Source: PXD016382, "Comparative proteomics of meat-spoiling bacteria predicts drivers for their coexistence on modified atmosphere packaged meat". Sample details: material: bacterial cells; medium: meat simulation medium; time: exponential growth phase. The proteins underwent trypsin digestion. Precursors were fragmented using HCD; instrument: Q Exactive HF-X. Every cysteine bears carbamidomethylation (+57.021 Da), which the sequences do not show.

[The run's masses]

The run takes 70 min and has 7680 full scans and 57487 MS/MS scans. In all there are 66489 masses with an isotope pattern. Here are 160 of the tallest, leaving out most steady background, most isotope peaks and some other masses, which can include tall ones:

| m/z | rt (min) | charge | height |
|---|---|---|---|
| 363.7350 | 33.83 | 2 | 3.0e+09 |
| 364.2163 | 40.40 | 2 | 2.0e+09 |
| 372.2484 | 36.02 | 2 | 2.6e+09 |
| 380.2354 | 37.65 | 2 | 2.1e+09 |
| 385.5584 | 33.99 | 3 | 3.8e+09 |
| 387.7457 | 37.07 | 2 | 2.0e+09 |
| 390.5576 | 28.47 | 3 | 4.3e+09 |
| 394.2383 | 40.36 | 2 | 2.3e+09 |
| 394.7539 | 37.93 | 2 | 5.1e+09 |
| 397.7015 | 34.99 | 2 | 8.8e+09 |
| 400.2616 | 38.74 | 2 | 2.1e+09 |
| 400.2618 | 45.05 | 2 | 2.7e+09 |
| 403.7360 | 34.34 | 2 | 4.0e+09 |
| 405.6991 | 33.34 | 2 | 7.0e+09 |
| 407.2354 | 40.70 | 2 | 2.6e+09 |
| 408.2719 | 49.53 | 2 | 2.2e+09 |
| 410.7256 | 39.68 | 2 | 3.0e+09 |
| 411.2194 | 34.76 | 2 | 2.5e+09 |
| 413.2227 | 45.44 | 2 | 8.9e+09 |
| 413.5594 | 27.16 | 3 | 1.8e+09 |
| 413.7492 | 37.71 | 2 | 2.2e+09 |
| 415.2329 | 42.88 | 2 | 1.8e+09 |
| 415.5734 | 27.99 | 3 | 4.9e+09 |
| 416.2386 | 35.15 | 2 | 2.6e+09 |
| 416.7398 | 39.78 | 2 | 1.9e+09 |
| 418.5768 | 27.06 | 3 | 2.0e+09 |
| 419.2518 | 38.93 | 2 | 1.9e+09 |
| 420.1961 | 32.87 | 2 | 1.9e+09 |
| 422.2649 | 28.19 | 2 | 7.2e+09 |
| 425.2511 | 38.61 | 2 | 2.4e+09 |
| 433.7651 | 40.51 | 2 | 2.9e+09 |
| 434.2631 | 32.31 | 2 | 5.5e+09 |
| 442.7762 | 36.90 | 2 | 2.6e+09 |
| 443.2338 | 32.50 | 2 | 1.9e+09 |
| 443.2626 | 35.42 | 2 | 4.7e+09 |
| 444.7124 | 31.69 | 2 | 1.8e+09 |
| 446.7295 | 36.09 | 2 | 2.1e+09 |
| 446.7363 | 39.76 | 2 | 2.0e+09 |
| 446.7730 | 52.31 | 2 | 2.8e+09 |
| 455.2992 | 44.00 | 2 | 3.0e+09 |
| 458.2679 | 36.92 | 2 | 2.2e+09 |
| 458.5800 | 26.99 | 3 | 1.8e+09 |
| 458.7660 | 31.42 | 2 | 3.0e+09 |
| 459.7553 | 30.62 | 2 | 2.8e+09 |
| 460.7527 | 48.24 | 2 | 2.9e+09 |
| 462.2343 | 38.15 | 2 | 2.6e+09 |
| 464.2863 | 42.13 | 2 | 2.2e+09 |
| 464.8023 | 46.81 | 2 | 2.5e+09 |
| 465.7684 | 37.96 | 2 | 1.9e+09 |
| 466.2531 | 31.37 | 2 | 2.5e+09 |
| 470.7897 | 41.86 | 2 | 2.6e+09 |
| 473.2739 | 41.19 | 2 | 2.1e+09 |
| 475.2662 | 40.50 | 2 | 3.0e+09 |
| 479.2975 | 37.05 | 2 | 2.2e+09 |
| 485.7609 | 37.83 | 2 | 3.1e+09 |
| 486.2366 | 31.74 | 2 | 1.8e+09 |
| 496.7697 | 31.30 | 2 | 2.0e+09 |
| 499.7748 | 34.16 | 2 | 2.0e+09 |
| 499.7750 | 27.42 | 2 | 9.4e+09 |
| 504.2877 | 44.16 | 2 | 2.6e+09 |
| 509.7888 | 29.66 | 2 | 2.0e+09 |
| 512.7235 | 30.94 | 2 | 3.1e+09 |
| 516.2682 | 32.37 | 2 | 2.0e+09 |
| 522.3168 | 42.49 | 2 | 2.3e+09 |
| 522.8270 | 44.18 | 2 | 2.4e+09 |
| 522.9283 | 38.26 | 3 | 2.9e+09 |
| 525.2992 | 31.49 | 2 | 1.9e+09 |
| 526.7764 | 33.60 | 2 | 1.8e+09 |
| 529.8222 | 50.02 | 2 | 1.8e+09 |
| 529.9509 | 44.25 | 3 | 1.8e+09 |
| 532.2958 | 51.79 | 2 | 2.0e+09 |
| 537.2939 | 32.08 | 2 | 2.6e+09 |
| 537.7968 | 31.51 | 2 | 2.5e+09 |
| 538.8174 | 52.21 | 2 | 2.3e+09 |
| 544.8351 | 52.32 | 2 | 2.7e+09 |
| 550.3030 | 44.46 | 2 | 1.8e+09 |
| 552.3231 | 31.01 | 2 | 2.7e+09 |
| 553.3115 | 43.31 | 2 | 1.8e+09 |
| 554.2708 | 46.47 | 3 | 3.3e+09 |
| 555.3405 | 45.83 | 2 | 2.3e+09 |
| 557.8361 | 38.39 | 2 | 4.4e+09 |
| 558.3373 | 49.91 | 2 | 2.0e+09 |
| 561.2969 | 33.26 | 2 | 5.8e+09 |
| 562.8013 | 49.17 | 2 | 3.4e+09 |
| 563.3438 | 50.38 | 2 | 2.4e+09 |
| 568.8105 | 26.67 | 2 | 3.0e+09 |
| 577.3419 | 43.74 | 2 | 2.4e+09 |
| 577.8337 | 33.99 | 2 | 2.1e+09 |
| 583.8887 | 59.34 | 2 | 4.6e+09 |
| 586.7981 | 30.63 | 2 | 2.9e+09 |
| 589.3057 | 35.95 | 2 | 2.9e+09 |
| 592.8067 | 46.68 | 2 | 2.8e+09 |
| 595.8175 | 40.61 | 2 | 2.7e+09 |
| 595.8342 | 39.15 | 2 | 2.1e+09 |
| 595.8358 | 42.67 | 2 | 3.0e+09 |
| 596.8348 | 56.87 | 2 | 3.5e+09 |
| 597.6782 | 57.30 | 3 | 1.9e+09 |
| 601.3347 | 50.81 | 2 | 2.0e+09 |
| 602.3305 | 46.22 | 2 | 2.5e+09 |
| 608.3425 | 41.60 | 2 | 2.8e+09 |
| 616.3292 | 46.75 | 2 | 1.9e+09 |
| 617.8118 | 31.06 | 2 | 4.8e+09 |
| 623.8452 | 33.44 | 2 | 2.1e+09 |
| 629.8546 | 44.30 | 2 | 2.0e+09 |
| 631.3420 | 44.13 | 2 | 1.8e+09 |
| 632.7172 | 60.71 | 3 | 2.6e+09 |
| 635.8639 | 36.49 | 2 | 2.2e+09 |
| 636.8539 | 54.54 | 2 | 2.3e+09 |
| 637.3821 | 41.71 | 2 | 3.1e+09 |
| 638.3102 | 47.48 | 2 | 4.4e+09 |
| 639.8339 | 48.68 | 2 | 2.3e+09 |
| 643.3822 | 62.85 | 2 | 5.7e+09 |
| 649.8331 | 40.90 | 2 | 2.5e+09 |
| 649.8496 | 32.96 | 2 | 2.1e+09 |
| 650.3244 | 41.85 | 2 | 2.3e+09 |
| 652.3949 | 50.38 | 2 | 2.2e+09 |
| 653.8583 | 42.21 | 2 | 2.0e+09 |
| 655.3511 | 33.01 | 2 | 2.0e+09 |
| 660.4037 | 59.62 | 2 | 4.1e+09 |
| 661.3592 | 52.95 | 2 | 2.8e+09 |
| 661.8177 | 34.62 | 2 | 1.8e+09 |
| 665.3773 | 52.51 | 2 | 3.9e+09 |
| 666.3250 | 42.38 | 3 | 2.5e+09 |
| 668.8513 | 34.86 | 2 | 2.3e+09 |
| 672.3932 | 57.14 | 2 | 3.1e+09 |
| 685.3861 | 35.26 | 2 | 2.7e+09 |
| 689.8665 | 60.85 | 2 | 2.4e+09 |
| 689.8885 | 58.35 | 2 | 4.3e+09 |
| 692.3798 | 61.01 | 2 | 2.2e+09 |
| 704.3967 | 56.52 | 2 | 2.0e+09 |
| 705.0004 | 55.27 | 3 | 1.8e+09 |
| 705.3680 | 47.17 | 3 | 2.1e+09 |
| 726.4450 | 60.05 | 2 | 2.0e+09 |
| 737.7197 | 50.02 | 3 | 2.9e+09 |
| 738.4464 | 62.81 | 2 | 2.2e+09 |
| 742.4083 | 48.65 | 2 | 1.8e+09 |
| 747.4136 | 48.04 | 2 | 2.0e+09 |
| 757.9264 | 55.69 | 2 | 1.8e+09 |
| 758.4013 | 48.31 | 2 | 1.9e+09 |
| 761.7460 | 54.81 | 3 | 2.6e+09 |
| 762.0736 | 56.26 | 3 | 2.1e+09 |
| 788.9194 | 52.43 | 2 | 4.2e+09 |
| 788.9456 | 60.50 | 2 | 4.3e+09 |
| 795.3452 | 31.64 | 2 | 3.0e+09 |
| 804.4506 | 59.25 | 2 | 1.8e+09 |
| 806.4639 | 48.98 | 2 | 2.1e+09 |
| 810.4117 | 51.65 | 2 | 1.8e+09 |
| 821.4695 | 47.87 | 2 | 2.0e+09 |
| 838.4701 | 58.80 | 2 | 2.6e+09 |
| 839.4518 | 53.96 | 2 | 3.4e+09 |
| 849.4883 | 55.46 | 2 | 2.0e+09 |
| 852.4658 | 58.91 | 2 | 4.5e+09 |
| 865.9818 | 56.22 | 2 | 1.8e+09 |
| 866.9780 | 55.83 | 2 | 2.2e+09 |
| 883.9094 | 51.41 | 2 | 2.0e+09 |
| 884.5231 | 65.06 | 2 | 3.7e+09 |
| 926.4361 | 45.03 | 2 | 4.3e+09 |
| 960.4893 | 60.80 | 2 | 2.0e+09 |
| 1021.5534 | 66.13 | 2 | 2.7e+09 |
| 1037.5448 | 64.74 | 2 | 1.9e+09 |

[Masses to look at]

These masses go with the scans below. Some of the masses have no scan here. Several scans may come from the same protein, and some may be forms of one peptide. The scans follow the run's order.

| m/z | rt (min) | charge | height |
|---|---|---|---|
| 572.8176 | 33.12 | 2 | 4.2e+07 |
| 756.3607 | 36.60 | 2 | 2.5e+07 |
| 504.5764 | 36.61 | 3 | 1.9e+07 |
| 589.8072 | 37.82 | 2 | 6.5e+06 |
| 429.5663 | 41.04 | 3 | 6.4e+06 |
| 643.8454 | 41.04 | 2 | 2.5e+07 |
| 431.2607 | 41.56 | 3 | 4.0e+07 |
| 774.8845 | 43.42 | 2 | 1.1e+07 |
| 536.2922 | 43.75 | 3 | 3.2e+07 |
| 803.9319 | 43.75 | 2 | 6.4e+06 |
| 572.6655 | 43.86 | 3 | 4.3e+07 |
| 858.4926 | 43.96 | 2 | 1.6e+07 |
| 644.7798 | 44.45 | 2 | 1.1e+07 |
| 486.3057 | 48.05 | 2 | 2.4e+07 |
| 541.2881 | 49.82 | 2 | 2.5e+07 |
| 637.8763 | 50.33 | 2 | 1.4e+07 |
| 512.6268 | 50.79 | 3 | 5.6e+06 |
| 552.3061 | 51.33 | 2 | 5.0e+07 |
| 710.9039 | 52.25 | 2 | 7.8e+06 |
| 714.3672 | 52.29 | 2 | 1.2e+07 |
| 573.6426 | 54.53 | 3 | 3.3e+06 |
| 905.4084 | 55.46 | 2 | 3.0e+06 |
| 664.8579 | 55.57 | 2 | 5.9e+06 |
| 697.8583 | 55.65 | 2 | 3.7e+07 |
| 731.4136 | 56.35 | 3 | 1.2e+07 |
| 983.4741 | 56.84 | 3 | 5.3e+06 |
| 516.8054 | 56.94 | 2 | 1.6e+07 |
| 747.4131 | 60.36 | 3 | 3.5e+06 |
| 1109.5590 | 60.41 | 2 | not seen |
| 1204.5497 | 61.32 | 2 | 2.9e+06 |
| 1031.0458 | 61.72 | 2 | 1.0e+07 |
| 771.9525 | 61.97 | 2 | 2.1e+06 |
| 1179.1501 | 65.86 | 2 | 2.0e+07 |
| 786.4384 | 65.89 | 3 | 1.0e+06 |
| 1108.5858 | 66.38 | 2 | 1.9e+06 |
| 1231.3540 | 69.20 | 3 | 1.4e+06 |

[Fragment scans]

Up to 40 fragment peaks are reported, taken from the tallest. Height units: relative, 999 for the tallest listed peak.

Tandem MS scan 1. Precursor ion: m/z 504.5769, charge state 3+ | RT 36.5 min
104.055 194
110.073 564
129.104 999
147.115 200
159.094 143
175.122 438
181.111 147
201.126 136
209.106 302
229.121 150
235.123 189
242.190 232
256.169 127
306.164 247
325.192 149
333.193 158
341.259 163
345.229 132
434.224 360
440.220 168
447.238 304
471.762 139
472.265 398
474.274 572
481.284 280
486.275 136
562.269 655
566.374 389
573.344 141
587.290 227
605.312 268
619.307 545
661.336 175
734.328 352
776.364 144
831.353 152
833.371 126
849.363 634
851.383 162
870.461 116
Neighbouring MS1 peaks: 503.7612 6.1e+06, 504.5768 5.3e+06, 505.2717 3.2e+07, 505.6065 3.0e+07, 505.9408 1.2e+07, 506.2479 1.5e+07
Best candidate: HPAALDMDVDNTGR
Probability correct: 0.99
Protein: Formate--tetrahydrofolate ligase (fhs, A0A2X0RNJ5)
Ion assignments: immonium M = 104.055; immonium H = 110.073; y1 = 175.122; b2 = 235.123; internal AAL = 256.169; b3 = 306.164; y3 = 333.193; y4 = 447.238; y5 = 562.269; b6 = 605.312; y6 = 661.336; y7 = 776.364; b8-H2O = 833.371; b8 = 851.383

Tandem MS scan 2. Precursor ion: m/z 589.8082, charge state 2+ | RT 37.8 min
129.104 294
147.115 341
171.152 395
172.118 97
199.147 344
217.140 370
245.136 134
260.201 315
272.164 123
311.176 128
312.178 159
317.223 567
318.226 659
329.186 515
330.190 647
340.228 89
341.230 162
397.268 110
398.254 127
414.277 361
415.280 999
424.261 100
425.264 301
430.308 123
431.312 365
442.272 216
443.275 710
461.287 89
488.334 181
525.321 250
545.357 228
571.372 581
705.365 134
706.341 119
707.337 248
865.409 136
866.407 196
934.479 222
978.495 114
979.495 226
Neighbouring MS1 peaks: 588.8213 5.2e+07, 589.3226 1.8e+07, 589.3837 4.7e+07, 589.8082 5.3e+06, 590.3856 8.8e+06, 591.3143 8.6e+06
Best candidate: MLTQEGCVIK
Probability correct: 0.90
Protein: SAM-dependent methyltransferase (CNY62_08120, A0A1D2LX68)
Ion assignments: y1-H2O = 129.104; y1 = 147.115; a2 = 217.140; b2 = 245.136; y2 = 260.201; y6 = 705.365; y8 = 934.479

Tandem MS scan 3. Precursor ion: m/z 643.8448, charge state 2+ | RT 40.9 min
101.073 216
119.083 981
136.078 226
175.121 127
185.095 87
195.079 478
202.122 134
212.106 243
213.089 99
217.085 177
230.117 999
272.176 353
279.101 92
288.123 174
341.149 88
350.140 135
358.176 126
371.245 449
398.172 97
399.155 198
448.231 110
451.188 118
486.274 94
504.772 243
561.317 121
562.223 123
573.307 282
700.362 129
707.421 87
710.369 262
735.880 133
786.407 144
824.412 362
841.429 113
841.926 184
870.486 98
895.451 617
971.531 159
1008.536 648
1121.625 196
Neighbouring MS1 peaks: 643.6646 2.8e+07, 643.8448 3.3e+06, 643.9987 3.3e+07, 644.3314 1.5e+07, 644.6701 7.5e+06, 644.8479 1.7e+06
Best candidate: TDVTYFGIDKK
Probability correct: 0.90
Protein: Putative hemin transport system permease protein HrtB (BTBSAS_10223, A0A1D2KZ04)
Ion assignments: immonium Y = 136.078; b2 = 217.085; y6 = 707.421; y7 = 870.486; y8 = 971.531

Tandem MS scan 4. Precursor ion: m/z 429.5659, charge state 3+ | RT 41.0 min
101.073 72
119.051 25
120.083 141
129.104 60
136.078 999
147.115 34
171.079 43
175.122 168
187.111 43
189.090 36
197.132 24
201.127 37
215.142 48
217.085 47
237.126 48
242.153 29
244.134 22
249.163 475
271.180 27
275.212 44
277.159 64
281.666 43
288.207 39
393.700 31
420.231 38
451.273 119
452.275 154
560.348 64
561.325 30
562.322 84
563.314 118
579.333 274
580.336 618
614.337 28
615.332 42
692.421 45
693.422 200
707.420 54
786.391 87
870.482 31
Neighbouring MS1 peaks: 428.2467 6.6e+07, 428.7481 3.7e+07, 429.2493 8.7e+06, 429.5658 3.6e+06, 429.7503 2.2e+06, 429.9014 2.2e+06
The same neutral mass as scan 3, at another charge and at about the same time. The peaks in common include scan 3's b2, y6 and y7.
Best candidate: TDVTYFGIDKK
Probability correct: 0.99
Protein: Putative hemin transport system permease protein HrtB (BTBSAS_10223, A0A1D2KZ04)
Ion assignments: immonium F = 120.083; y1-H2O = 129.104; immonium Y = 136.078; y1 = 147.115; y3-NH3²⁺ = 187.111; a2 = 189.090; b2 = 217.085; y2 = 275.212; y5 = 560.348; y6 = 707.420; y7 = 870.482

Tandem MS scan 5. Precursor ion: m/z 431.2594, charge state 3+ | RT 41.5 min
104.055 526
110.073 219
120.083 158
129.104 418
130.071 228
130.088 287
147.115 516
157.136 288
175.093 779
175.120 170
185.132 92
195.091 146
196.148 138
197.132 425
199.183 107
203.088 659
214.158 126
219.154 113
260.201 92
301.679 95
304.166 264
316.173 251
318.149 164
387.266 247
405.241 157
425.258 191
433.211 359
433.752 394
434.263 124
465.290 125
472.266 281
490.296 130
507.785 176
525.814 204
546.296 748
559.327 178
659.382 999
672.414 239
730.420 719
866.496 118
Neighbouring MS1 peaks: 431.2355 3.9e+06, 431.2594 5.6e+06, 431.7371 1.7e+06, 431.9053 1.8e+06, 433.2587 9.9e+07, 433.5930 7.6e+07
Best candidate: QLAIGHINNALK
Probability correct: 0.99
Protein: Aspartokinase (CNY62_12435, A0A1D2LWU8)
Ion assignments: immonium H = 110.073; y1-H2O = 129.104; y1-NH3 = 130.088; y1 = 147.115; a2 = 214.158; y2 = 260.201; b6-H2O²⁺ = 301.679; y7²⁺ = 405.241; prec-H2O³⁺ = 425.258; y8²⁺ = 433.752; b5-H2O = 465.290; b9-H2O²⁺ = 472.266; y9²⁺ = 490.296; b10-H2O²⁺ = 507.785; y10²⁺ = 525.814; y5 = 559.327; y6 = 672.414; y8 = 866.496

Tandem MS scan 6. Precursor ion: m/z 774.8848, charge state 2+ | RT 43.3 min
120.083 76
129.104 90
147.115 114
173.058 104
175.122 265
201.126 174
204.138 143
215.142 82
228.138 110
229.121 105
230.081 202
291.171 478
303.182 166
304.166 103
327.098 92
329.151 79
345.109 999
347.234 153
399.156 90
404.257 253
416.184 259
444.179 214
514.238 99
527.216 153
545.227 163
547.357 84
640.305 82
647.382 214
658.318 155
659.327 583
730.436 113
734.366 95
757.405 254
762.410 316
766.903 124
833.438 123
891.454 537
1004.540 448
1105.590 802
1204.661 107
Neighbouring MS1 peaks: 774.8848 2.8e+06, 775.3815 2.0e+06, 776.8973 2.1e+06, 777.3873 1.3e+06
Best candidate: DGGDVTLEDGSVISGK
Probability correct: 0.99
Protein: Ribonuclease Z (rnz, A0A1D2LRT5)
Ion assignments: y1-H2O = 129.104; y1 = 147.115; b2 = 173.058; internal VT = 201.126; y2 = 204.138; internal TL = 215.142; b3 = 230.081; y3 = 291.171; b4-H2O = 327.098; internal GGDV = 329.151; b4 = 345.109; y4 = 404.257; a5 = 416.184; b5 = 444.179; b6-H2O = 527.216; b6 = 545.227; b7-H2O = 640.305; y7 = 647.382; b7 = 658.318; y8 = 762.410; y9 = 891.454; y10 = 1004.540; y11 = 1105.590; y12 = 1204.661

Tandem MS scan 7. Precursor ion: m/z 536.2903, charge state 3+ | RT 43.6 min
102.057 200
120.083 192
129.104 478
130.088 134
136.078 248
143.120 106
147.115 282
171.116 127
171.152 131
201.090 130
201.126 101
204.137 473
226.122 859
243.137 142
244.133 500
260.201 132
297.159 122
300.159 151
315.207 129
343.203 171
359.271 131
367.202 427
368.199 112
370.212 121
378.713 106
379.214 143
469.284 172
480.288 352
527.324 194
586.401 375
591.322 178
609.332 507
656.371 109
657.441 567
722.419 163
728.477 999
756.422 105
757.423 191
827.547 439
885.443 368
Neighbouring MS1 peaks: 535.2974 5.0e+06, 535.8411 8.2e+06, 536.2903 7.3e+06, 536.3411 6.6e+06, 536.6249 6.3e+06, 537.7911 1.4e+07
Best candidate: KVGLEENDLELYGK
Probability correct: 0.99
Protein: Formate--tetrahydrofolate ligase (fhs, A0A2X0RNJ5)
Ion assignments: immonium E = 102.057; y1-H2O = 129.104; y1-NH3 = 130.088; immonium Y = 136.078; y1 = 147.115; y2 = 204.137; internal GLE = 300.159; y3 = 367.202; y4 = 480.288; b5 = 527.324; y5-H2O = 591.322; y5 = 609.332; b6 = 656.371; y6 = 722.419; b8 = 885.443
Probably co-isolated: GSVVAAGAVVIK, 2+, precursor 535.84. Ions: b3 = 244.133; y2 = 260.201; b4 = 343.203; y3 = 359.271; y6 = 586.401; y7 = 657.441; y8 = 728.477; y9 = 827.547

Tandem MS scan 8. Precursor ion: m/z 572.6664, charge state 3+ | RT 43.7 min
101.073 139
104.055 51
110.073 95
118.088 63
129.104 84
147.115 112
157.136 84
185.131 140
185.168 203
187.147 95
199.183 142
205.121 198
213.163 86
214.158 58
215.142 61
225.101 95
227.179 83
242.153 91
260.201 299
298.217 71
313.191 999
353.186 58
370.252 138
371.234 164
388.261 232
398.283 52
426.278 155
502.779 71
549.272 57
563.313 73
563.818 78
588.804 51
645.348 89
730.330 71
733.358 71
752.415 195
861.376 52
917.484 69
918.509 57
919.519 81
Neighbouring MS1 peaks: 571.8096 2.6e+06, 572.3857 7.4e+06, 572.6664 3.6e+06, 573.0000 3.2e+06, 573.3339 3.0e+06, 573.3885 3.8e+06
Best candidate: IVTILGDTRPTDTSVK
Probability correct: 0.90
Protein: Ribonuclease Z (rnz, A0A1D2LRT5)
Ion assignments: y1-H2O = 129.104; y1 = 147.115; a2 = 185.168; b2 = 213.163; y9²⁺ = 502.779; y11²⁺ = 588.804; y12²⁺ = 645.348; y14²⁺ = 752.415

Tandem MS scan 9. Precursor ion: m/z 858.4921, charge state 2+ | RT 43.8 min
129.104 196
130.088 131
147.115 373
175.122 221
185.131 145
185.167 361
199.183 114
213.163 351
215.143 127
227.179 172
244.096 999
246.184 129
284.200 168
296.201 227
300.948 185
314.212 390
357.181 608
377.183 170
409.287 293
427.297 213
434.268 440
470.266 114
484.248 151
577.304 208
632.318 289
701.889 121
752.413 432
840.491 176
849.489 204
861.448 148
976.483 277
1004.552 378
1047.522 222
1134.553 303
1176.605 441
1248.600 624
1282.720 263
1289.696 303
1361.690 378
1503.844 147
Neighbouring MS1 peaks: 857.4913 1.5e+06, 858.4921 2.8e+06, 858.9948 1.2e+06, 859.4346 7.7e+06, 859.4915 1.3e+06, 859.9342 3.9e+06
Same neutral mass as scan 8, at another charge and at about the same time. Recurring here: that scan's b2, y1 and y14²⁺.
Best candidate: IVTILGDTRPTDTSVK
Probability correct: 0.99
Protein: Ribonuclease Z (rnz, A0A1D2LRT5)
Ion assignments: y1-H2O = 129.104; y1-NH3 = 130.088; y1 = 147.115; a2 = 185.167; internal IL-CO = 199.183; b2 = 213.163; internal TI = 215.143; internal IL = 227.179; y2 = 246.184; internal ILG = 284.200; b3-H2O = 296.201; b3 = 314.212; b4-H2O = 409.287; b4 = 427.297; y4 = 434.268; y13²⁺ = 701.889; y14²⁺ = 752.413; prec-H2O²⁺ = 849.489; y9 = 1004.552; y11 = 1176.605; b12 = 1282.720; y12 = 1289.696
Probably co-isolated: DQIINSADANVSISDR, 2+, precursor 859.43. Ions: y1 = 175.122; b2 = 244.096; b3 = 357.181; y3 = 377.183; b4 = 470.266; y5 = 577.304; y9 = 976.483; y10 = 1047.522; y11 = 1134.553; y12 = 1248.600; y13 = 1361.690

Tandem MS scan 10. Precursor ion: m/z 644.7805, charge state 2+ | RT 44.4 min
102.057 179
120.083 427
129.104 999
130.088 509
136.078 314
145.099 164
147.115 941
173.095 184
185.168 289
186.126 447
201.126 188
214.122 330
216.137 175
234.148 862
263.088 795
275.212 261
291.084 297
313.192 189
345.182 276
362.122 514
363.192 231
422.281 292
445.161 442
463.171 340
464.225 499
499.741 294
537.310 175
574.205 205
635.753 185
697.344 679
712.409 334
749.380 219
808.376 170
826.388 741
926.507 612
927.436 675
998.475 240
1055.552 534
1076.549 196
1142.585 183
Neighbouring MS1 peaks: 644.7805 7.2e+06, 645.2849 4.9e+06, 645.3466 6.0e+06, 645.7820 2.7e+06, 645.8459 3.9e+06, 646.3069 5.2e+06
Best candidate: no peptide assigned

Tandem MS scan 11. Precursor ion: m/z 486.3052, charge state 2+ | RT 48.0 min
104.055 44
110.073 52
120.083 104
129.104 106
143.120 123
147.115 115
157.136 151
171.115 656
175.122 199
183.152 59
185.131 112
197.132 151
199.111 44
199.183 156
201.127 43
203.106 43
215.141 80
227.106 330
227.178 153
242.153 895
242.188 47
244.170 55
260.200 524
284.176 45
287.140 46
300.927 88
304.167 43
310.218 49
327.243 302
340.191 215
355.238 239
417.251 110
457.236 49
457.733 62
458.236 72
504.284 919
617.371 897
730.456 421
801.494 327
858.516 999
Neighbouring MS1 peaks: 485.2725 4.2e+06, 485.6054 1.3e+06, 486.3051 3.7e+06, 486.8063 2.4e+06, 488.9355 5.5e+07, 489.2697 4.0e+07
Best candidate: IGALISIER
Probability correct: 0.99
Protein: Diadenylate cyclase (cdaA, A0A2X0R0G6)
Ion assignments: a2 = 143.120; internal AL-CO = 157.136; b2 = 171.115; y1 = 175.122; internal AL = 185.131; internal LI-CO = 199.183; internal IS = 201.127; internal LI = 227.178; b3 = 242.153; y2-NH3 = 287.140; y2 = 304.167; a4 = 327.243; b4 = 355.238; y3 = 417.251; y4 = 504.284; y5 = 617.371; y6 = 730.456; y7 = 801.494; y8 = 858.516

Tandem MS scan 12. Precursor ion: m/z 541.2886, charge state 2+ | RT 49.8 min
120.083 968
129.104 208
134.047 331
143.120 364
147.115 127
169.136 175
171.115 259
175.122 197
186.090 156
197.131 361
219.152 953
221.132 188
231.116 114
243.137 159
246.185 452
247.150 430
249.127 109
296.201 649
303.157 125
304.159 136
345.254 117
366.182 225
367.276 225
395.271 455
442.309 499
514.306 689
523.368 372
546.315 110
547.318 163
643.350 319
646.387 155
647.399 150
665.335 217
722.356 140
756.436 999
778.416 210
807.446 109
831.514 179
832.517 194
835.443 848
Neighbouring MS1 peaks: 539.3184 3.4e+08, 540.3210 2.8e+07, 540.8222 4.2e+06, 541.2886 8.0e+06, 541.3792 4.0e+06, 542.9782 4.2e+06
Best candidate: IDHLEGLGLD
Probability correct: 0.90
Protein: Putative phosphoglycerate mutase (BTBSAS_60053, A0A2X0Q2N4)
Ion assignments: y1 = 134.047; b3 = 366.182; b6 = 665.335; b7 = 778.416; a8 = 807.446; b8 = 835.443

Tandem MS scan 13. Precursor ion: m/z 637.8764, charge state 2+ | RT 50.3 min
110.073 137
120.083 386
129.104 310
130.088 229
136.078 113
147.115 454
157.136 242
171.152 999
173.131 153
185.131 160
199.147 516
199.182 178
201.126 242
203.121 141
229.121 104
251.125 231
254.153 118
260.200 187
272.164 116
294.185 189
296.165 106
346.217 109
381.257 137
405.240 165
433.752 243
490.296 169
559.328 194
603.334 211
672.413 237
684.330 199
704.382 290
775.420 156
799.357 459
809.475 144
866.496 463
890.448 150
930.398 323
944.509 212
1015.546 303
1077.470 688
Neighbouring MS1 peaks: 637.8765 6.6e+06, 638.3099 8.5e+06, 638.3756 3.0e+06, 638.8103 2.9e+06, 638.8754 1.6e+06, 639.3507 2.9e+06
Compared with scan 5, this peptide measures about 17.02 Da lighter. Recurring here: that scan's y1, y2, y5, y6, y7²⁺, y8, y8²⁺ and y9²⁺.
Best candidate: (pyro)-QLAIGHINNALK
Probability correct: 0.99
Protein: Aspartokinase (CNY62_12435, A0A1D2LWU8)
Ion assignments: immonium H = 110.073; y1-H2O = 129.104; y1-NH3 = 130.088; y1 = 147.115; y2 = 260.200; b3 = 296.165; y7²⁺ = 405.240; y8²⁺ = 433.752; y9²⁺ = 490.296; y5 = 559.328; b6 = 603.334; y6 = 672.413; y7 = 809.475; y8 = 866.496; b9 = 944.509; b10 = 1015.546
Probably co-isolated: VVFMDSSTDFK, 2+, precursor 638.31. Ions: b2 = 199.147; y2 = 294.185; b3 = 346.217; y6 = 684.330; y7 = 799.357; y8 = 930.398; y9 = 1077.470

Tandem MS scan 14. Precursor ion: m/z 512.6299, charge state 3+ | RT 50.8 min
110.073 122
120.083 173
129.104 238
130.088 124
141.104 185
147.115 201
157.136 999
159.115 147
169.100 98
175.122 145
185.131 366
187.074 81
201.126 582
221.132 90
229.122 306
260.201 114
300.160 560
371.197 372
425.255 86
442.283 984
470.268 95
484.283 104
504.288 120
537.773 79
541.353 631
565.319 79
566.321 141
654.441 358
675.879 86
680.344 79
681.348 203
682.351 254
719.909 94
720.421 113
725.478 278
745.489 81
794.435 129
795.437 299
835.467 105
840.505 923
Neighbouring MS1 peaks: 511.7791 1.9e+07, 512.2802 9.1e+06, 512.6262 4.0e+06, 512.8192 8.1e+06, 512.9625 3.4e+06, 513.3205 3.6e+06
Best candidate: PAQLDEHSLTAILK
Probability correct: 0.70
Protein: Aspartokinase (CNY62_12435, A0A1D2LWU8), if the peptide is right
Ion assignments: immonium H = 110.073; y1-H2O = 129.104; y1-NH3 = 130.088; a2 = 141.104; y1 = 147.115; b2 = 169.100; y2 = 260.201; b10-H2O²⁺ = 537.773; y12-NH3²⁺ = 675.879; y13²⁺ = 719.909; y7 = 745.489

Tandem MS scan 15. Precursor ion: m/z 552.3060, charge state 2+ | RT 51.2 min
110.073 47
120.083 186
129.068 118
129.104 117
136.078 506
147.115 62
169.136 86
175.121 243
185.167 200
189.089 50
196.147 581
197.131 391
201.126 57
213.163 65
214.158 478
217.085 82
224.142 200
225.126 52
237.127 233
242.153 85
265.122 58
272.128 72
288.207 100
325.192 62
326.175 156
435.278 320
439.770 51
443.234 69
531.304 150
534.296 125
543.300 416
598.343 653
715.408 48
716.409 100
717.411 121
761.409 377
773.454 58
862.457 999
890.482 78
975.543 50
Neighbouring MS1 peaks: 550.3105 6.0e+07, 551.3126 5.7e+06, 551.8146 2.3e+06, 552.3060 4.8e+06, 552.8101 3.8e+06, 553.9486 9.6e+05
Best candidate: QITYYFIR
Probability correct: 0.99
Protein: Putative phosphoglycerate mutase (BTBSAS_60053, A0A2X0Q2N4)
Ion assignments: immonium F = 120.083; immonium Y = 136.078; y1 = 175.121; a2 = 214.158; b2-H2O = 224.142; b2-NH3 = 225.126; internal TY-CO = 237.127; b2 = 242.153; internal TY = 265.122; y2 = 288.207; b3-H2O = 325.192; b3-NH3 = 326.175; y3 = 435.278; prec-H2O²⁺ = 543.300; y4 = 598.343; y5 = 761.409; y6 = 862.457; y7 = 975.543

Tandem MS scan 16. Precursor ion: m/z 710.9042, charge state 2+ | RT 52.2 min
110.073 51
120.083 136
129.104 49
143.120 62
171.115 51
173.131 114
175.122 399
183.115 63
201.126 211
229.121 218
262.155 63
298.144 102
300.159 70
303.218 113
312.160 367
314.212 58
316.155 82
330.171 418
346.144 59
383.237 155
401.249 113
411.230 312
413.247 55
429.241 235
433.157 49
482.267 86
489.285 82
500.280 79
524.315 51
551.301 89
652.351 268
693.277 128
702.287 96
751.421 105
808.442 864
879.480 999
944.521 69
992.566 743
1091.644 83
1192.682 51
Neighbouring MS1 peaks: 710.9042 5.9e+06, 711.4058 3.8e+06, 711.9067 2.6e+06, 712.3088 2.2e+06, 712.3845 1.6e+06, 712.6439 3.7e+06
Best candidate: LDTVIAGVYNISR
Probability correct: 0.99
Protein: RNA-binding protein (CNY62_02150, A0A1D2L7J5)
Ion assignments: y1 = 175.122; a2 = 201.126; b2 = 229.121; y2 = 262.155; internal DTV-H2O = 298.144; b3-H2O = 312.160; internal TVI = 314.212; internal DTV = 316.155; b3 = 330.171; b4-H2O = 411.230; b4 = 429.241; y4 = 489.285; b5-H2O = 524.315; y5 = 652.351; y6 = 751.421; y7 = 808.442; y8 = 879.480; y9 = 992.566; y10 = 1091.644; y11 = 1192.682

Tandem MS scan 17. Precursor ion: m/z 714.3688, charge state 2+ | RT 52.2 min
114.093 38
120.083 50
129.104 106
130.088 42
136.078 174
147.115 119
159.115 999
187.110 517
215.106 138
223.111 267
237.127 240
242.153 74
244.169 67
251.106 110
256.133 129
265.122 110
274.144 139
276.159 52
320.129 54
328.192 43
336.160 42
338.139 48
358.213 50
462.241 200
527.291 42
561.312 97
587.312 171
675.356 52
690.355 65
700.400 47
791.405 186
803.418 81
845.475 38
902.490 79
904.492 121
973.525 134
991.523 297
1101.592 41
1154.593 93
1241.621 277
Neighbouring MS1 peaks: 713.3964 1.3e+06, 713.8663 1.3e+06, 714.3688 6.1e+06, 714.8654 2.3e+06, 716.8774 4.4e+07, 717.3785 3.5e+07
Best candidate: SVSYSLTEVWEK
Probability correct: 0.99
Protein: Formate--tetrahydrofolate ligase (fhs, A0A2X0RNJ5)
Ion assignments: y1-H2O = 129.104; y1-NH3 = 130.088; immonium Y = 136.078; y1 = 147.115; a2 = 159.115; b2 = 187.110; internal SY-CO = 223.111; internal SY = 251.106; b3-H2O = 256.133; b3 = 274.144; y2 = 276.159; internal SYS-H2O = 320.129; internal SYS = 338.139; y3 = 462.241; y4 = 561.312; y5 = 690.355; y6 = 791.405; y7 = 904.492; y8 = 991.523; y9 = 1154.593; y10 = 1241.621

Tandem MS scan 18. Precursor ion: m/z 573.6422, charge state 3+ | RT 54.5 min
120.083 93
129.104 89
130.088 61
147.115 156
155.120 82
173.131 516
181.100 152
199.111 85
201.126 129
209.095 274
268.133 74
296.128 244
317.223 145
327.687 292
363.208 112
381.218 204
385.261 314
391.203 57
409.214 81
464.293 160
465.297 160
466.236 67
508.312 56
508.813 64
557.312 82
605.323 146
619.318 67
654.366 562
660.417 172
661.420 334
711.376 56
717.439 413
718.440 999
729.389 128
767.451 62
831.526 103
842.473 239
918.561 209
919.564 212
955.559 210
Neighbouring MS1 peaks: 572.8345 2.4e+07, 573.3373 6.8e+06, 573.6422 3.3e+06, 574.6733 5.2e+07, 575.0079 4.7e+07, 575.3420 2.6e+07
Best candidate: FDKEVPDGLIDELTK
Probability correct: 0.90
Protein: (P)ppGpp synthetase (relQ, A0A2X0Q2E7)
Ion assignments: immonium F = 120.083; y1-NH3 = 130.088; y1 = 147.115; a3 = 363.208; b3 = 391.203; y5 = 605.323; b5 = 619.318

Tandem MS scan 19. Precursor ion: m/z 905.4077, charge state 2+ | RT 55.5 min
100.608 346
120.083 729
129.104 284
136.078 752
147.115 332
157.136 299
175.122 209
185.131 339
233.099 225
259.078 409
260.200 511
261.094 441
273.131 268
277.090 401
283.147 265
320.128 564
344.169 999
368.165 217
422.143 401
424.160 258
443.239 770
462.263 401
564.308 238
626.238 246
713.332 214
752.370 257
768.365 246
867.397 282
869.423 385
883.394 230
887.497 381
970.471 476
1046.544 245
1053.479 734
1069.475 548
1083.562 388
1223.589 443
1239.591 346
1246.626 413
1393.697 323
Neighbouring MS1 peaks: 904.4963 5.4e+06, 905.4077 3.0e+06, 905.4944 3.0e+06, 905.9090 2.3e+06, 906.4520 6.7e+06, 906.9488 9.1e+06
Best candidate: EM(ox)YFGIWDGMSSTAAK
Probability correct: 0.90
Protein: Putative phosphoglycerate mutase (BTBSAS_60053, A0A2X0Q2N4)
Ion assignments: immonium F = 120.083; y1-H2O = 129.104; immonium Y = 136.078; y1 = 147.115; b2-H2O = 259.078; b2 = 277.090; internal YFG = 368.165; b3-H2O = 422.143; y6 = 564.308; b5-H2O = 626.238; y8 = 752.370; y9 = 867.397; y10 = 1053.479; y12 = 1223.589

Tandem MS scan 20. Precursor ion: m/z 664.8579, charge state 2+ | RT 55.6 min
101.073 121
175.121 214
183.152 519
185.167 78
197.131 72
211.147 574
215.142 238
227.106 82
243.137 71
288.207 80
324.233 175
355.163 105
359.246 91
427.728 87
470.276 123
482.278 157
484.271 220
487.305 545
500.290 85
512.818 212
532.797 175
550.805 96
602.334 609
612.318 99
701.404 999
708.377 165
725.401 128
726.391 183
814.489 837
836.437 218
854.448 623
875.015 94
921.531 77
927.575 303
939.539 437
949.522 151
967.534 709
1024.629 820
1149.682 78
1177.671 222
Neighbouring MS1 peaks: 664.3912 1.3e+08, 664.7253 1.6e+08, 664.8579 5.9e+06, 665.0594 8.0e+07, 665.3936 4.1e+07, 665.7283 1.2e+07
Best candidate: EVPDGLIDELTK
Probability correct: 0.60
Protein: (P)ppGpp synthetase (relQ, A0A2X0Q2E7), if the peptide is right
Ion assignments: y10²⁺ = 550.805

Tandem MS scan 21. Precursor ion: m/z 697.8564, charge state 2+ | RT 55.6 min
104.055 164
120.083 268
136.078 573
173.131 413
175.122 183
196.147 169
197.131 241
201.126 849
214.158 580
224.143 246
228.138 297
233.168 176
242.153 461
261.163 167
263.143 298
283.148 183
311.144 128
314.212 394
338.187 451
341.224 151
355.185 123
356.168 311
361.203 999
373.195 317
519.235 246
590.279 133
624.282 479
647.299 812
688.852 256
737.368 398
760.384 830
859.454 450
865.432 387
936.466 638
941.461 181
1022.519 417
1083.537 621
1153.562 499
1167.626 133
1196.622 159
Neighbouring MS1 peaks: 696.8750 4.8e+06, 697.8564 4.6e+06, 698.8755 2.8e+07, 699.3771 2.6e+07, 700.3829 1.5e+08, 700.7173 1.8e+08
Best candidate: QLMYVLGGGDWR
Probability correct: 0.99
Protein: Putative phosphoglycerate mutase (BTBSAS_60053, A0A2X0Q2N4)
Ion assignments: immonium M = 104.055; immonium Y = 136.078; y1 = 175.122; a2 = 214.158; b2-H2O = 224.143; internal LGG = 228.138; b2 = 242.153; internal YV = 263.143; b3-H2O = 355.185; b3-NH3 = 356.168; y2 = 361.203; b3 = 373.195; b4-NH3 = 519.235; y5 = 590.279; y6 = 647.299; prec-H2O²⁺ = 688.852; y7 = 760.384; y8 = 859.454; y9 = 1022.519; y10 = 1153.562

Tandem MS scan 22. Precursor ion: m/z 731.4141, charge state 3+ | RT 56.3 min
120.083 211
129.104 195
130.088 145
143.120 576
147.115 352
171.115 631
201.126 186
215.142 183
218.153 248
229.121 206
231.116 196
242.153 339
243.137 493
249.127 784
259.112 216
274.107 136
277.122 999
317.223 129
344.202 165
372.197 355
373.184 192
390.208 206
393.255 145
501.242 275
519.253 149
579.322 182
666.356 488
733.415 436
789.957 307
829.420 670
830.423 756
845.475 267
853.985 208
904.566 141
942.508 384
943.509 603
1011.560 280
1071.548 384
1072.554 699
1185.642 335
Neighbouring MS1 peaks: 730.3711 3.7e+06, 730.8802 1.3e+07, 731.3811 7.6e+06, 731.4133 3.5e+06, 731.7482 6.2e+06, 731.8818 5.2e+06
Best candidate: VASDIQIAQEAHLDSILAVAK
Probability correct: 0.90
Protein: Formate--tetrahydrofolate ligase (fhs, A0A2X0RNJ5)
Ion assignments: y1-H2O = 129.104; y1-NH3 = 130.088; a2 = 143.120; y1 = 147.115; b2 = 171.115; y2-NH3 = 201.126; y2 = 218.153; internal AVA = 242.153; internal ASD = 274.107; y3 = 317.223; y14²⁺ = 733.415; y15²⁺ = 789.957; y16-NH3²⁺ = 845.475; y16²⁺ = 853.985; y19²⁺ = 1011.560

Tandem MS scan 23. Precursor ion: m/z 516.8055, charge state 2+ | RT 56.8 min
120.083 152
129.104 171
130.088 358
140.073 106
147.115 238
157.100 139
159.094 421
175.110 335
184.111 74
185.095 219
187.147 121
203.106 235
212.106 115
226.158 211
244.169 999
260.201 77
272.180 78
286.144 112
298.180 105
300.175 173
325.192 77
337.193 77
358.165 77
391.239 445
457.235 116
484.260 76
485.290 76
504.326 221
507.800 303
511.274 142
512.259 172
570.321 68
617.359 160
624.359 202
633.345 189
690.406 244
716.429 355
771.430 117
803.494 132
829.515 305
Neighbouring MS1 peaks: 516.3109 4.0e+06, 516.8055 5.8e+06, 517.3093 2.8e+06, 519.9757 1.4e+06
Best candidate: QTLWIFPK
Probability correct: 0.99
Protein: Diadenylate cyclase (cdaA, A0A2X0R0G6)
Ion assignments: immonium F = 120.083; y1-H2O = 129.104; y1-NH3 = 130.088; y1 = 147.115; immonium W = 159.094; b2-H2O = 212.106; y2-H2O = 226.158; y2 = 244.169; internal LW-CO = 272.180; internal LW = 300.175; b3-H2O = 325.192; y5-NH3²⁺ = 337.193; y3 = 391.239; y4 = 504.326; prec-H2O²⁺ = 507.800; b4-H2O = 511.274; b4-NH3 = 512.259; b5-H2O = 624.359; y5 = 690.406; b6-H2O = 771.430; y6 = 803.494

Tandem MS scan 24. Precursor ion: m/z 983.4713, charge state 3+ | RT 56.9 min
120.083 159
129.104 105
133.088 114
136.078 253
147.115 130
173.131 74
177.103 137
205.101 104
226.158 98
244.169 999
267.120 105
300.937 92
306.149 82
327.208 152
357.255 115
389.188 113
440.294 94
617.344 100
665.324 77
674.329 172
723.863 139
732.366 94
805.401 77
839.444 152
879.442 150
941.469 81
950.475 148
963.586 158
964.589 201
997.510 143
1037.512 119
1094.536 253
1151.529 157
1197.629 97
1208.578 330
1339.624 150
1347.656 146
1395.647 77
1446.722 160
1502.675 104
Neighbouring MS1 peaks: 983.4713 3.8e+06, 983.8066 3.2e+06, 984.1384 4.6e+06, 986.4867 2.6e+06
Best candidate: GFTTGQAYSHTPVVYMNGSAFDEMIPK
Probability correct: 0.99
Protein: Putative hemin transport system permease protein HrtB (BTBSAS_10223, A0A1D2KZ04)
Ion assignments: immonium F = 120.083; y1-H2O = 129.104; immonium Y = 136.078; y1 = 147.115; a2 = 177.103; b2 = 205.101; y2-H2O = 226.158; y2 = 244.169; b3 = 306.149; y3 = 357.255; b4-H2O = 389.188; y5 = 617.344; b13-H2O²⁺ = 665.324; b13²⁺ = 674.329; b14²⁺ = 723.863; y6 = 732.366; b15²⁺ = 805.401; y7 = 879.442; y8 = 950.475; y9 = 1037.512; y10 = 1094.536; b11 = 1151.529; y11 = 1208.578; y12 = 1339.624; b13 = 1347.656; b14 = 1446.722; y13 = 1502.675

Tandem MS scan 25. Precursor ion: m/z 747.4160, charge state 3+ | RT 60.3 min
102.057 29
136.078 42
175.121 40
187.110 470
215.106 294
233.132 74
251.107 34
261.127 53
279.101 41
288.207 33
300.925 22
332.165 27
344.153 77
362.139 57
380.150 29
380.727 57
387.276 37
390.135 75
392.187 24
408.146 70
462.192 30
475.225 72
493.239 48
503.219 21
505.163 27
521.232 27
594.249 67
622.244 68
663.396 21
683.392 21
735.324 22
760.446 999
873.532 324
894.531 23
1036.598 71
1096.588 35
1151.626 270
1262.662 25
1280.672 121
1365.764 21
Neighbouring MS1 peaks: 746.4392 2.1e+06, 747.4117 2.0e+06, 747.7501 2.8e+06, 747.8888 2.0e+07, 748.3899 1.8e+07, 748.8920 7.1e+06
Best candidate: PYATDTLLGLVDSPHTALSLR
Probability correct: 0.90
Protein: Aspartokinase (CNY62_12435, A0A1D2LWU8)
Ion assignments: immonium Y = 136.078; y1 = 175.121; a2 = 233.132; b2 = 261.127; y2 = 288.207; b3 = 332.165; y13²⁺ = 683.392; y8 = 894.531; y10 = 1096.588; y13 = 1365.764

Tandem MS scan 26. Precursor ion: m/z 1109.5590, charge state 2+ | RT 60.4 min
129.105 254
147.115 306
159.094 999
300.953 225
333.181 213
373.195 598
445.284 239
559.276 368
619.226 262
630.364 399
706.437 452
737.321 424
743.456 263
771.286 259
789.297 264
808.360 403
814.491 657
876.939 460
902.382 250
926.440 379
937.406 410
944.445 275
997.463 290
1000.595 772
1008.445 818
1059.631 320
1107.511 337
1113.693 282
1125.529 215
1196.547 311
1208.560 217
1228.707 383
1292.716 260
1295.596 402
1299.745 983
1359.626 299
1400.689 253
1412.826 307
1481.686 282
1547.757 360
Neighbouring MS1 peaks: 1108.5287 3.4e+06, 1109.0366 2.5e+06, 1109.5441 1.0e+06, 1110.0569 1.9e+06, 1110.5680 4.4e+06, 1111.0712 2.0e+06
Best candidate: SVWWLFDCGEATQHQLLK
Probability correct: 0.60
Protein: Ribonuclease Z (rnz, A0A1D2LRT5), if the peptide is right
Ion assignments: y1 = 147.115; immonium W = 159.094; b4 = 559.276

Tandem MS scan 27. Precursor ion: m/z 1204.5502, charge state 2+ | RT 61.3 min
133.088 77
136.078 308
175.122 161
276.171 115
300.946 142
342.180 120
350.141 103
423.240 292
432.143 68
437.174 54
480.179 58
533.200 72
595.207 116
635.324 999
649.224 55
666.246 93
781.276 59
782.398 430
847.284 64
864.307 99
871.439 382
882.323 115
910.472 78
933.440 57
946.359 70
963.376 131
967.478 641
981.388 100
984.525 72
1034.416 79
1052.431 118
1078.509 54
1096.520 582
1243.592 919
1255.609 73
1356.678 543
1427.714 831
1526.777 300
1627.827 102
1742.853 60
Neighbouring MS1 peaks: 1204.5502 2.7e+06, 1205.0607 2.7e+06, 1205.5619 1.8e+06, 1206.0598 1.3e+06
Best candidate: ADYSNDDTVALFEGQFPDFTR
Probability correct: 0.99
Protein: SAM-dependent methyltransferase (CNY62_08120, A0A1D2LX68)
Ion assignments: immonium Y = 136.078; y1 = 175.122; y2 = 276.171; b3 = 350.141; y3 = 423.240; internal SNDD = 432.143; b4 = 437.174; internal DYSN = 480.179; b5-H2O = 533.200; y5 = 635.324; b6-NH3 = 649.224; b6 = 666.246; b7 = 781.276; y6 = 782.398; b8-H2O = 864.307; b8 = 882.323; b9-H2O = 963.376; y8 = 967.478; b9 = 981.388; b10-H2O = 1034.416; b10 = 1052.431; y9-H2O = 1078.509; y9 = 1096.520; y10 = 1243.592; y11 = 1356.678; y12 = 1427.714; y13 = 1526.777; y14 = 1627.827; y15 = 1742.853

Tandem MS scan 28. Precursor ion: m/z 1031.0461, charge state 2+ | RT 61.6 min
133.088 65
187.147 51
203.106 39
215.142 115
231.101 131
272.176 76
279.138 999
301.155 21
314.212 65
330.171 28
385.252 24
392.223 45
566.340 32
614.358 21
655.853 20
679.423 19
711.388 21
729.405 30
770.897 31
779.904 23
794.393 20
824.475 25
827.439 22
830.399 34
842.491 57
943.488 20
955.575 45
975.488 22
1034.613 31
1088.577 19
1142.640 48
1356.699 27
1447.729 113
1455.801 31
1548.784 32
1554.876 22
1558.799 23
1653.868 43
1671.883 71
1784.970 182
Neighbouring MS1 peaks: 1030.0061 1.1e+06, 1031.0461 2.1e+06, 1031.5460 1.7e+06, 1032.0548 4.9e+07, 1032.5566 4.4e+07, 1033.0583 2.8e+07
Best candidate: TLVAQTPDFLLEEAEWAK
Probability correct: 0.90
Protein: RNA-binding protein (CNY62_02150, A0A1D2L7J5)
Ion assignments: a2 = 187.147; b2 = 215.142; b3 = 314.212; b4 = 385.252; b6 = 614.358; y14-NH3²⁺ = 830.399; y8 = 975.488; y9 = 1088.577; y12 = 1447.729; y13 = 1548.784

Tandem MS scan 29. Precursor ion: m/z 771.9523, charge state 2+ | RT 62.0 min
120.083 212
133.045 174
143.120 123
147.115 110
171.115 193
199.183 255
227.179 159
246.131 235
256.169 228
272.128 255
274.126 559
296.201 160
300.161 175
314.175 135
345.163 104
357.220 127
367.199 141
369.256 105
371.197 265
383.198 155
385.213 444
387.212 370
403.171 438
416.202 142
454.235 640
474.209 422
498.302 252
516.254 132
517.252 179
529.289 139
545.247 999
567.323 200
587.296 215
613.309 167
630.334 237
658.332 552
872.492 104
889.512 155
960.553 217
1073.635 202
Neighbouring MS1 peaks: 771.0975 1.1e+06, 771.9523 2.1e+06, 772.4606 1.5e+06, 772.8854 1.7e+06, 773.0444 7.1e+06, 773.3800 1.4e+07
Best candidate: AVEAVLASIQETLAK
Probability correct: 0.40
Ion assignments: a2 = 143.120; y1 = 147.115; b2 = 171.115; b3 = 300.161; b4 = 371.197; y8-NH3 = 872.492; y8 = 889.512; y9 = 960.553; y10 = 1073.635

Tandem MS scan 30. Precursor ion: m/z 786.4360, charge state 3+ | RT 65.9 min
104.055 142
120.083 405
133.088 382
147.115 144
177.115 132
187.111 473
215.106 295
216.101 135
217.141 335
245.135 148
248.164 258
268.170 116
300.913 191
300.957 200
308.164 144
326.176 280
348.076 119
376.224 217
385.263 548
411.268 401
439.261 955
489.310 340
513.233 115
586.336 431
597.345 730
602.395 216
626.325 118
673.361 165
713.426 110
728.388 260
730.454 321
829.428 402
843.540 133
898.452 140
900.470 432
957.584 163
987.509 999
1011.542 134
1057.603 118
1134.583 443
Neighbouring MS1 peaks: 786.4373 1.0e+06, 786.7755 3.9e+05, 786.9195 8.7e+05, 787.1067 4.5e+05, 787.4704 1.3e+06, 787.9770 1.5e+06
Best candidate: DVSQTILTALDNENIQILQTK
Probability correct: 0.90
Protein: Aspartokinase (CNY62_12435, A0A1D2LWU8)
Ion assignments: y1 = 147.115; a2 = 187.111; b2 = 215.106; y2 = 248.164; y3 = 376.224; y4 = 489.310; b5-H2O = 513.233; y5 = 602.395; b6-H2O = 626.325; y6-NH3 = 713.426; y6 = 730.454; y7 = 843.540; y8 = 957.584

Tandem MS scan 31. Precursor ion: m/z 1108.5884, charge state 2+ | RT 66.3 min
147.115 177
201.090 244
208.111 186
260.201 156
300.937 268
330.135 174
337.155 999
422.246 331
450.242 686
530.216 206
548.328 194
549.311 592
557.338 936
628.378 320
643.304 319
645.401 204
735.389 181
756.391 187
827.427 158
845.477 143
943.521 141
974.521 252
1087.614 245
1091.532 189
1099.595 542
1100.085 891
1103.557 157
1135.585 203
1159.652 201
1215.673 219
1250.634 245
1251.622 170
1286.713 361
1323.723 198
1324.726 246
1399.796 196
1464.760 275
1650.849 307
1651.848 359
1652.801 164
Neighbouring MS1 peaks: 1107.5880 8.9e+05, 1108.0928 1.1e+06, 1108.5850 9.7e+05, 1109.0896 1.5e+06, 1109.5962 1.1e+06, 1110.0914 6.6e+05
Best candidate: QPQLVWTLFCSEVAPLEAK
Probability correct: 0.90
Protein: CCA-adding enzyme (cca, A0A1D2KUV8)
Ion assignments: y1 = 147.115; internal EA = 201.090; b2-H2O = 208.111; b3-NH3 = 337.155; b4-NH3 = 450.242; b5-H2O = 548.328; b5-NH3 = 549.311; y5 = 557.338; y6 = 628.378; b6-NH3 = 735.389; y9 = 943.521; prec-H2O²⁺ = 1099.595; prec-NH3²⁺ = 1100.085; y10 = 1103.557; y11 = 1250.634; y13 = 1464.760; y14 = 1650.849; y14 isotope = 1651.848

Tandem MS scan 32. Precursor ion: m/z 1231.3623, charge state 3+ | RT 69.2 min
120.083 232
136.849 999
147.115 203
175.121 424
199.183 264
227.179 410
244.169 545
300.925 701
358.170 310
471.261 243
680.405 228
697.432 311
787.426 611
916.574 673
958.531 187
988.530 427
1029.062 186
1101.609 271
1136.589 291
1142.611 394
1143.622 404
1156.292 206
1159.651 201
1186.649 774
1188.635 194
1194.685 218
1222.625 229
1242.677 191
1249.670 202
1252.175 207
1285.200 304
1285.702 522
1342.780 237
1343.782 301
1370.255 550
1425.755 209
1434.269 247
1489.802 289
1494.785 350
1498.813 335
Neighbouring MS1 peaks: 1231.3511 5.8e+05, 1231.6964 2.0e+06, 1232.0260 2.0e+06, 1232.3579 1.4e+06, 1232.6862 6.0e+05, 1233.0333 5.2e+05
Best candidate: LLLGSNVQQGLALITDTNIYQHLPGLAEAATSLEK
Probability correct: 0.90
Protein: CCA-adding enzyme (cca, A0A1D2KUV8)
Ion assignments: y1 = 147.115; a2 = 199.183; b2 = 227.179; b7-NH3 = 680.405; b7 = 697.432; y21²⁺ = 1136.589; y12 = 1186.649; b22-NH3²⁺ = 1188.635; b12 = 1194.685; y23²⁺ = 1249.670; y24²⁺ = 1285.200; y24²⁺ isotope = 1285.702; y26²⁺ = 1370.255; y27-NH3²⁺ = 1425.755; y27²⁺ = 1434.269; y28-NH3²⁺ = 1489.802

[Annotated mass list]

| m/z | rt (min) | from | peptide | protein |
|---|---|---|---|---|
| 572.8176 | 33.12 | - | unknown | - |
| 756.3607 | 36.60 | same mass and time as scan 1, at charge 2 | HPAALDMDVDNTGR | fhs |
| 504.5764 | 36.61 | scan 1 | HPAALDMDVDNTGR | fhs |
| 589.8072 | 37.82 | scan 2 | MLTQEGCVIK | SAM-dependent methyltransferase (A0A1D2LX68) |
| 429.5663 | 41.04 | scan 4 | TDVTYFGIDKK | Putative hemin transport system permease protein HrtB (A0A1D2KZ04) |
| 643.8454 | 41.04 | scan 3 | TDVTYFGIDKK | Putative hemin transport system permease protein HrtB (A0A1D2KZ04) |
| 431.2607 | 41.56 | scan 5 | QLAIGHINNALK | Aspartokinase (A0A1D2LWU8) |
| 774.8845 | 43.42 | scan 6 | DGGDVTLEDGSVISGK | rnz |
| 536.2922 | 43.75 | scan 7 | KVGLEENDLELYGK | fhs |
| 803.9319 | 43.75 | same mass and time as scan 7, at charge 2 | KVGLEENDLELYGK | fhs |
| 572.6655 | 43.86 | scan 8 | IVTILGDTRPTDTSVK | rnz |
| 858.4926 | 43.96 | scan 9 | IVTILGDTRPTDTSVK | rnz |
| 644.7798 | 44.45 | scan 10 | unknown | - |
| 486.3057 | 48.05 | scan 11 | IGALISIER | cdaA |
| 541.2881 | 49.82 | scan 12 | IDHLEGLGLD | Putative phosphoglycerate mutase (A0A2X0Q2N4) |
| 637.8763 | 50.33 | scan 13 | (pyro)-QLAIGHINNALK | Aspartokinase (A0A1D2LWU8) |
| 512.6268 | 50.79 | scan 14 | PAQLDEHSLTAILK (uncertain) | Aspartokinase (A0A1D2LWU8), if the peptide is right |
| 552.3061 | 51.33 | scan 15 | QITYYFIR | Putative phosphoglycerate mutase (A0A2X0Q2N4) |
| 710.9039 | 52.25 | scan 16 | LDTVIAGVYNISR | RNA-binding protein (A0A1D2L7J5) |
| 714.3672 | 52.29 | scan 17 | SVSYSLTEVWEK | fhs |
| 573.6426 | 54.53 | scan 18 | FDKEVPDGLIDELTK | relQ |
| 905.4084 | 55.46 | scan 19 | EM(ox)YFGIWDGMSSTAAK | Putative phosphoglycerate mutase (A0A2X0Q2N4) |
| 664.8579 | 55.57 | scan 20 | EVPDGLIDELTK (uncertain) | relQ, if the peptide is right |
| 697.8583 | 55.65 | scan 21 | QLMYVLGGGDWR | Putative phosphoglycerate mutase (A0A2X0Q2N4) |
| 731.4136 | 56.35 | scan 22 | VASDIQIAQEAHLDSILAVAK | fhs |
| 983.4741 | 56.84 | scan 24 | GFTTGQAYSHTPVVYMNGSAFDEMIPK | Putative hemin transport system permease protein HrtB (A0A1D2KZ04) |
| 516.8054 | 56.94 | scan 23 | QTLWIFPK | cdaA |
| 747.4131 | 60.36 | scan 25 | PYATDTLLGLVDSPHTALSLR | Aspartokinase (A0A1D2LWU8) |
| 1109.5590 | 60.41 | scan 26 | SVWWLFDCGEATQHQLLK (uncertain) | rnz, if the peptide is right |
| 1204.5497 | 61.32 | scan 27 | ADYSNDDTVALFEGQFPDFTR | SAM-dependent methyltransferase (A0A1D2LX68) |
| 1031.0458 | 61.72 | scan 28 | TLVAQTPDFLLEEAEWAK | RNA-binding protein (A0A1D2L7J5) |
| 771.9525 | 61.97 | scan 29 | AVEAVLASIQETLAK (only a guess) | - |
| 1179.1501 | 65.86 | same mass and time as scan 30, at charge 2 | DVSQTILTALDNENIQILQTK | Aspartokinase (A0A1D2LWU8) |
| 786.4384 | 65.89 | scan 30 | DVSQTILTALDNENIQILQTK | Aspartokinase (A0A1D2LWU8) |
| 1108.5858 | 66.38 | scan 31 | QPQLVWTLFCSEVAPLEAK | cca |
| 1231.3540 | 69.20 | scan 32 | LLLGSNVQQGLALITDTNIYQHLPGLAEAATSLEK | cca |

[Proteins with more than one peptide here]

- Scans 1, 7, 17 and 22: 4 peptides of Formate--tetrahydrofolate ligase (fhs, A0A2X0RNJ5). These scans cover residues 2-36, 402-413 and 540-553 of its 558 residues.
- Scans 2 and 27: 2 peptides of SAM-dependent methyltransferase (CNY62_08120, A0A1D2LX68). These scans cover residues 180-189 and 211-231 of its 285 residues.
- Scans 3, 4 and 24: 2 peptides of Putative hemin transport system permease protein HrtB (BTBSAS_10223, A0A1D2KZ04). These scans cover residues 105-115 and 166-192 of its 363 residues.
- Scans 5, 13, 25 and 30: 3 peptides of Aspartokinase (CNY62_12435, A0A1D2LWU8). These scans cover residues 20-31, 49-69 and 354-374 of its 404 residues. Scan 14 may belong here too.
- Scans 6, 8 and 9: 2 peptides of Ribonuclease Z (rnz, A0A1D2LRT5). These scans cover residues 179-194 and 205-220 of its 308 residues. Scan 26 may belong here too.
- Scans 11 and 23: 2 peptides of Diadenylate cyclase (cdaA, A0A2X0R0G6). These scans cover residues 125-133 and 257-264 of its 269 residues.
- Scans 12, 15, 19 and 21: 4 peptides of Putative phosphoglycerate mutase (BTBSAS_60053, A0A2X0Q2N4). These scans cover residues 4-11, 86-101, 160-171 and 203-212 of its 212 residues.
- Scans 16 and 28: 2 peptides of RNA-binding protein (CNY62_02150, A0A1D2L7J5). These scans cover residues 48-65 and 184-196 of its 257 residues.
- Scans 31 and 32: 2 peptides of CCA-adding enzyme (cca, A0A1D2KUV8). These scans cover residues 203-237 and 248-266 of its 392 residues.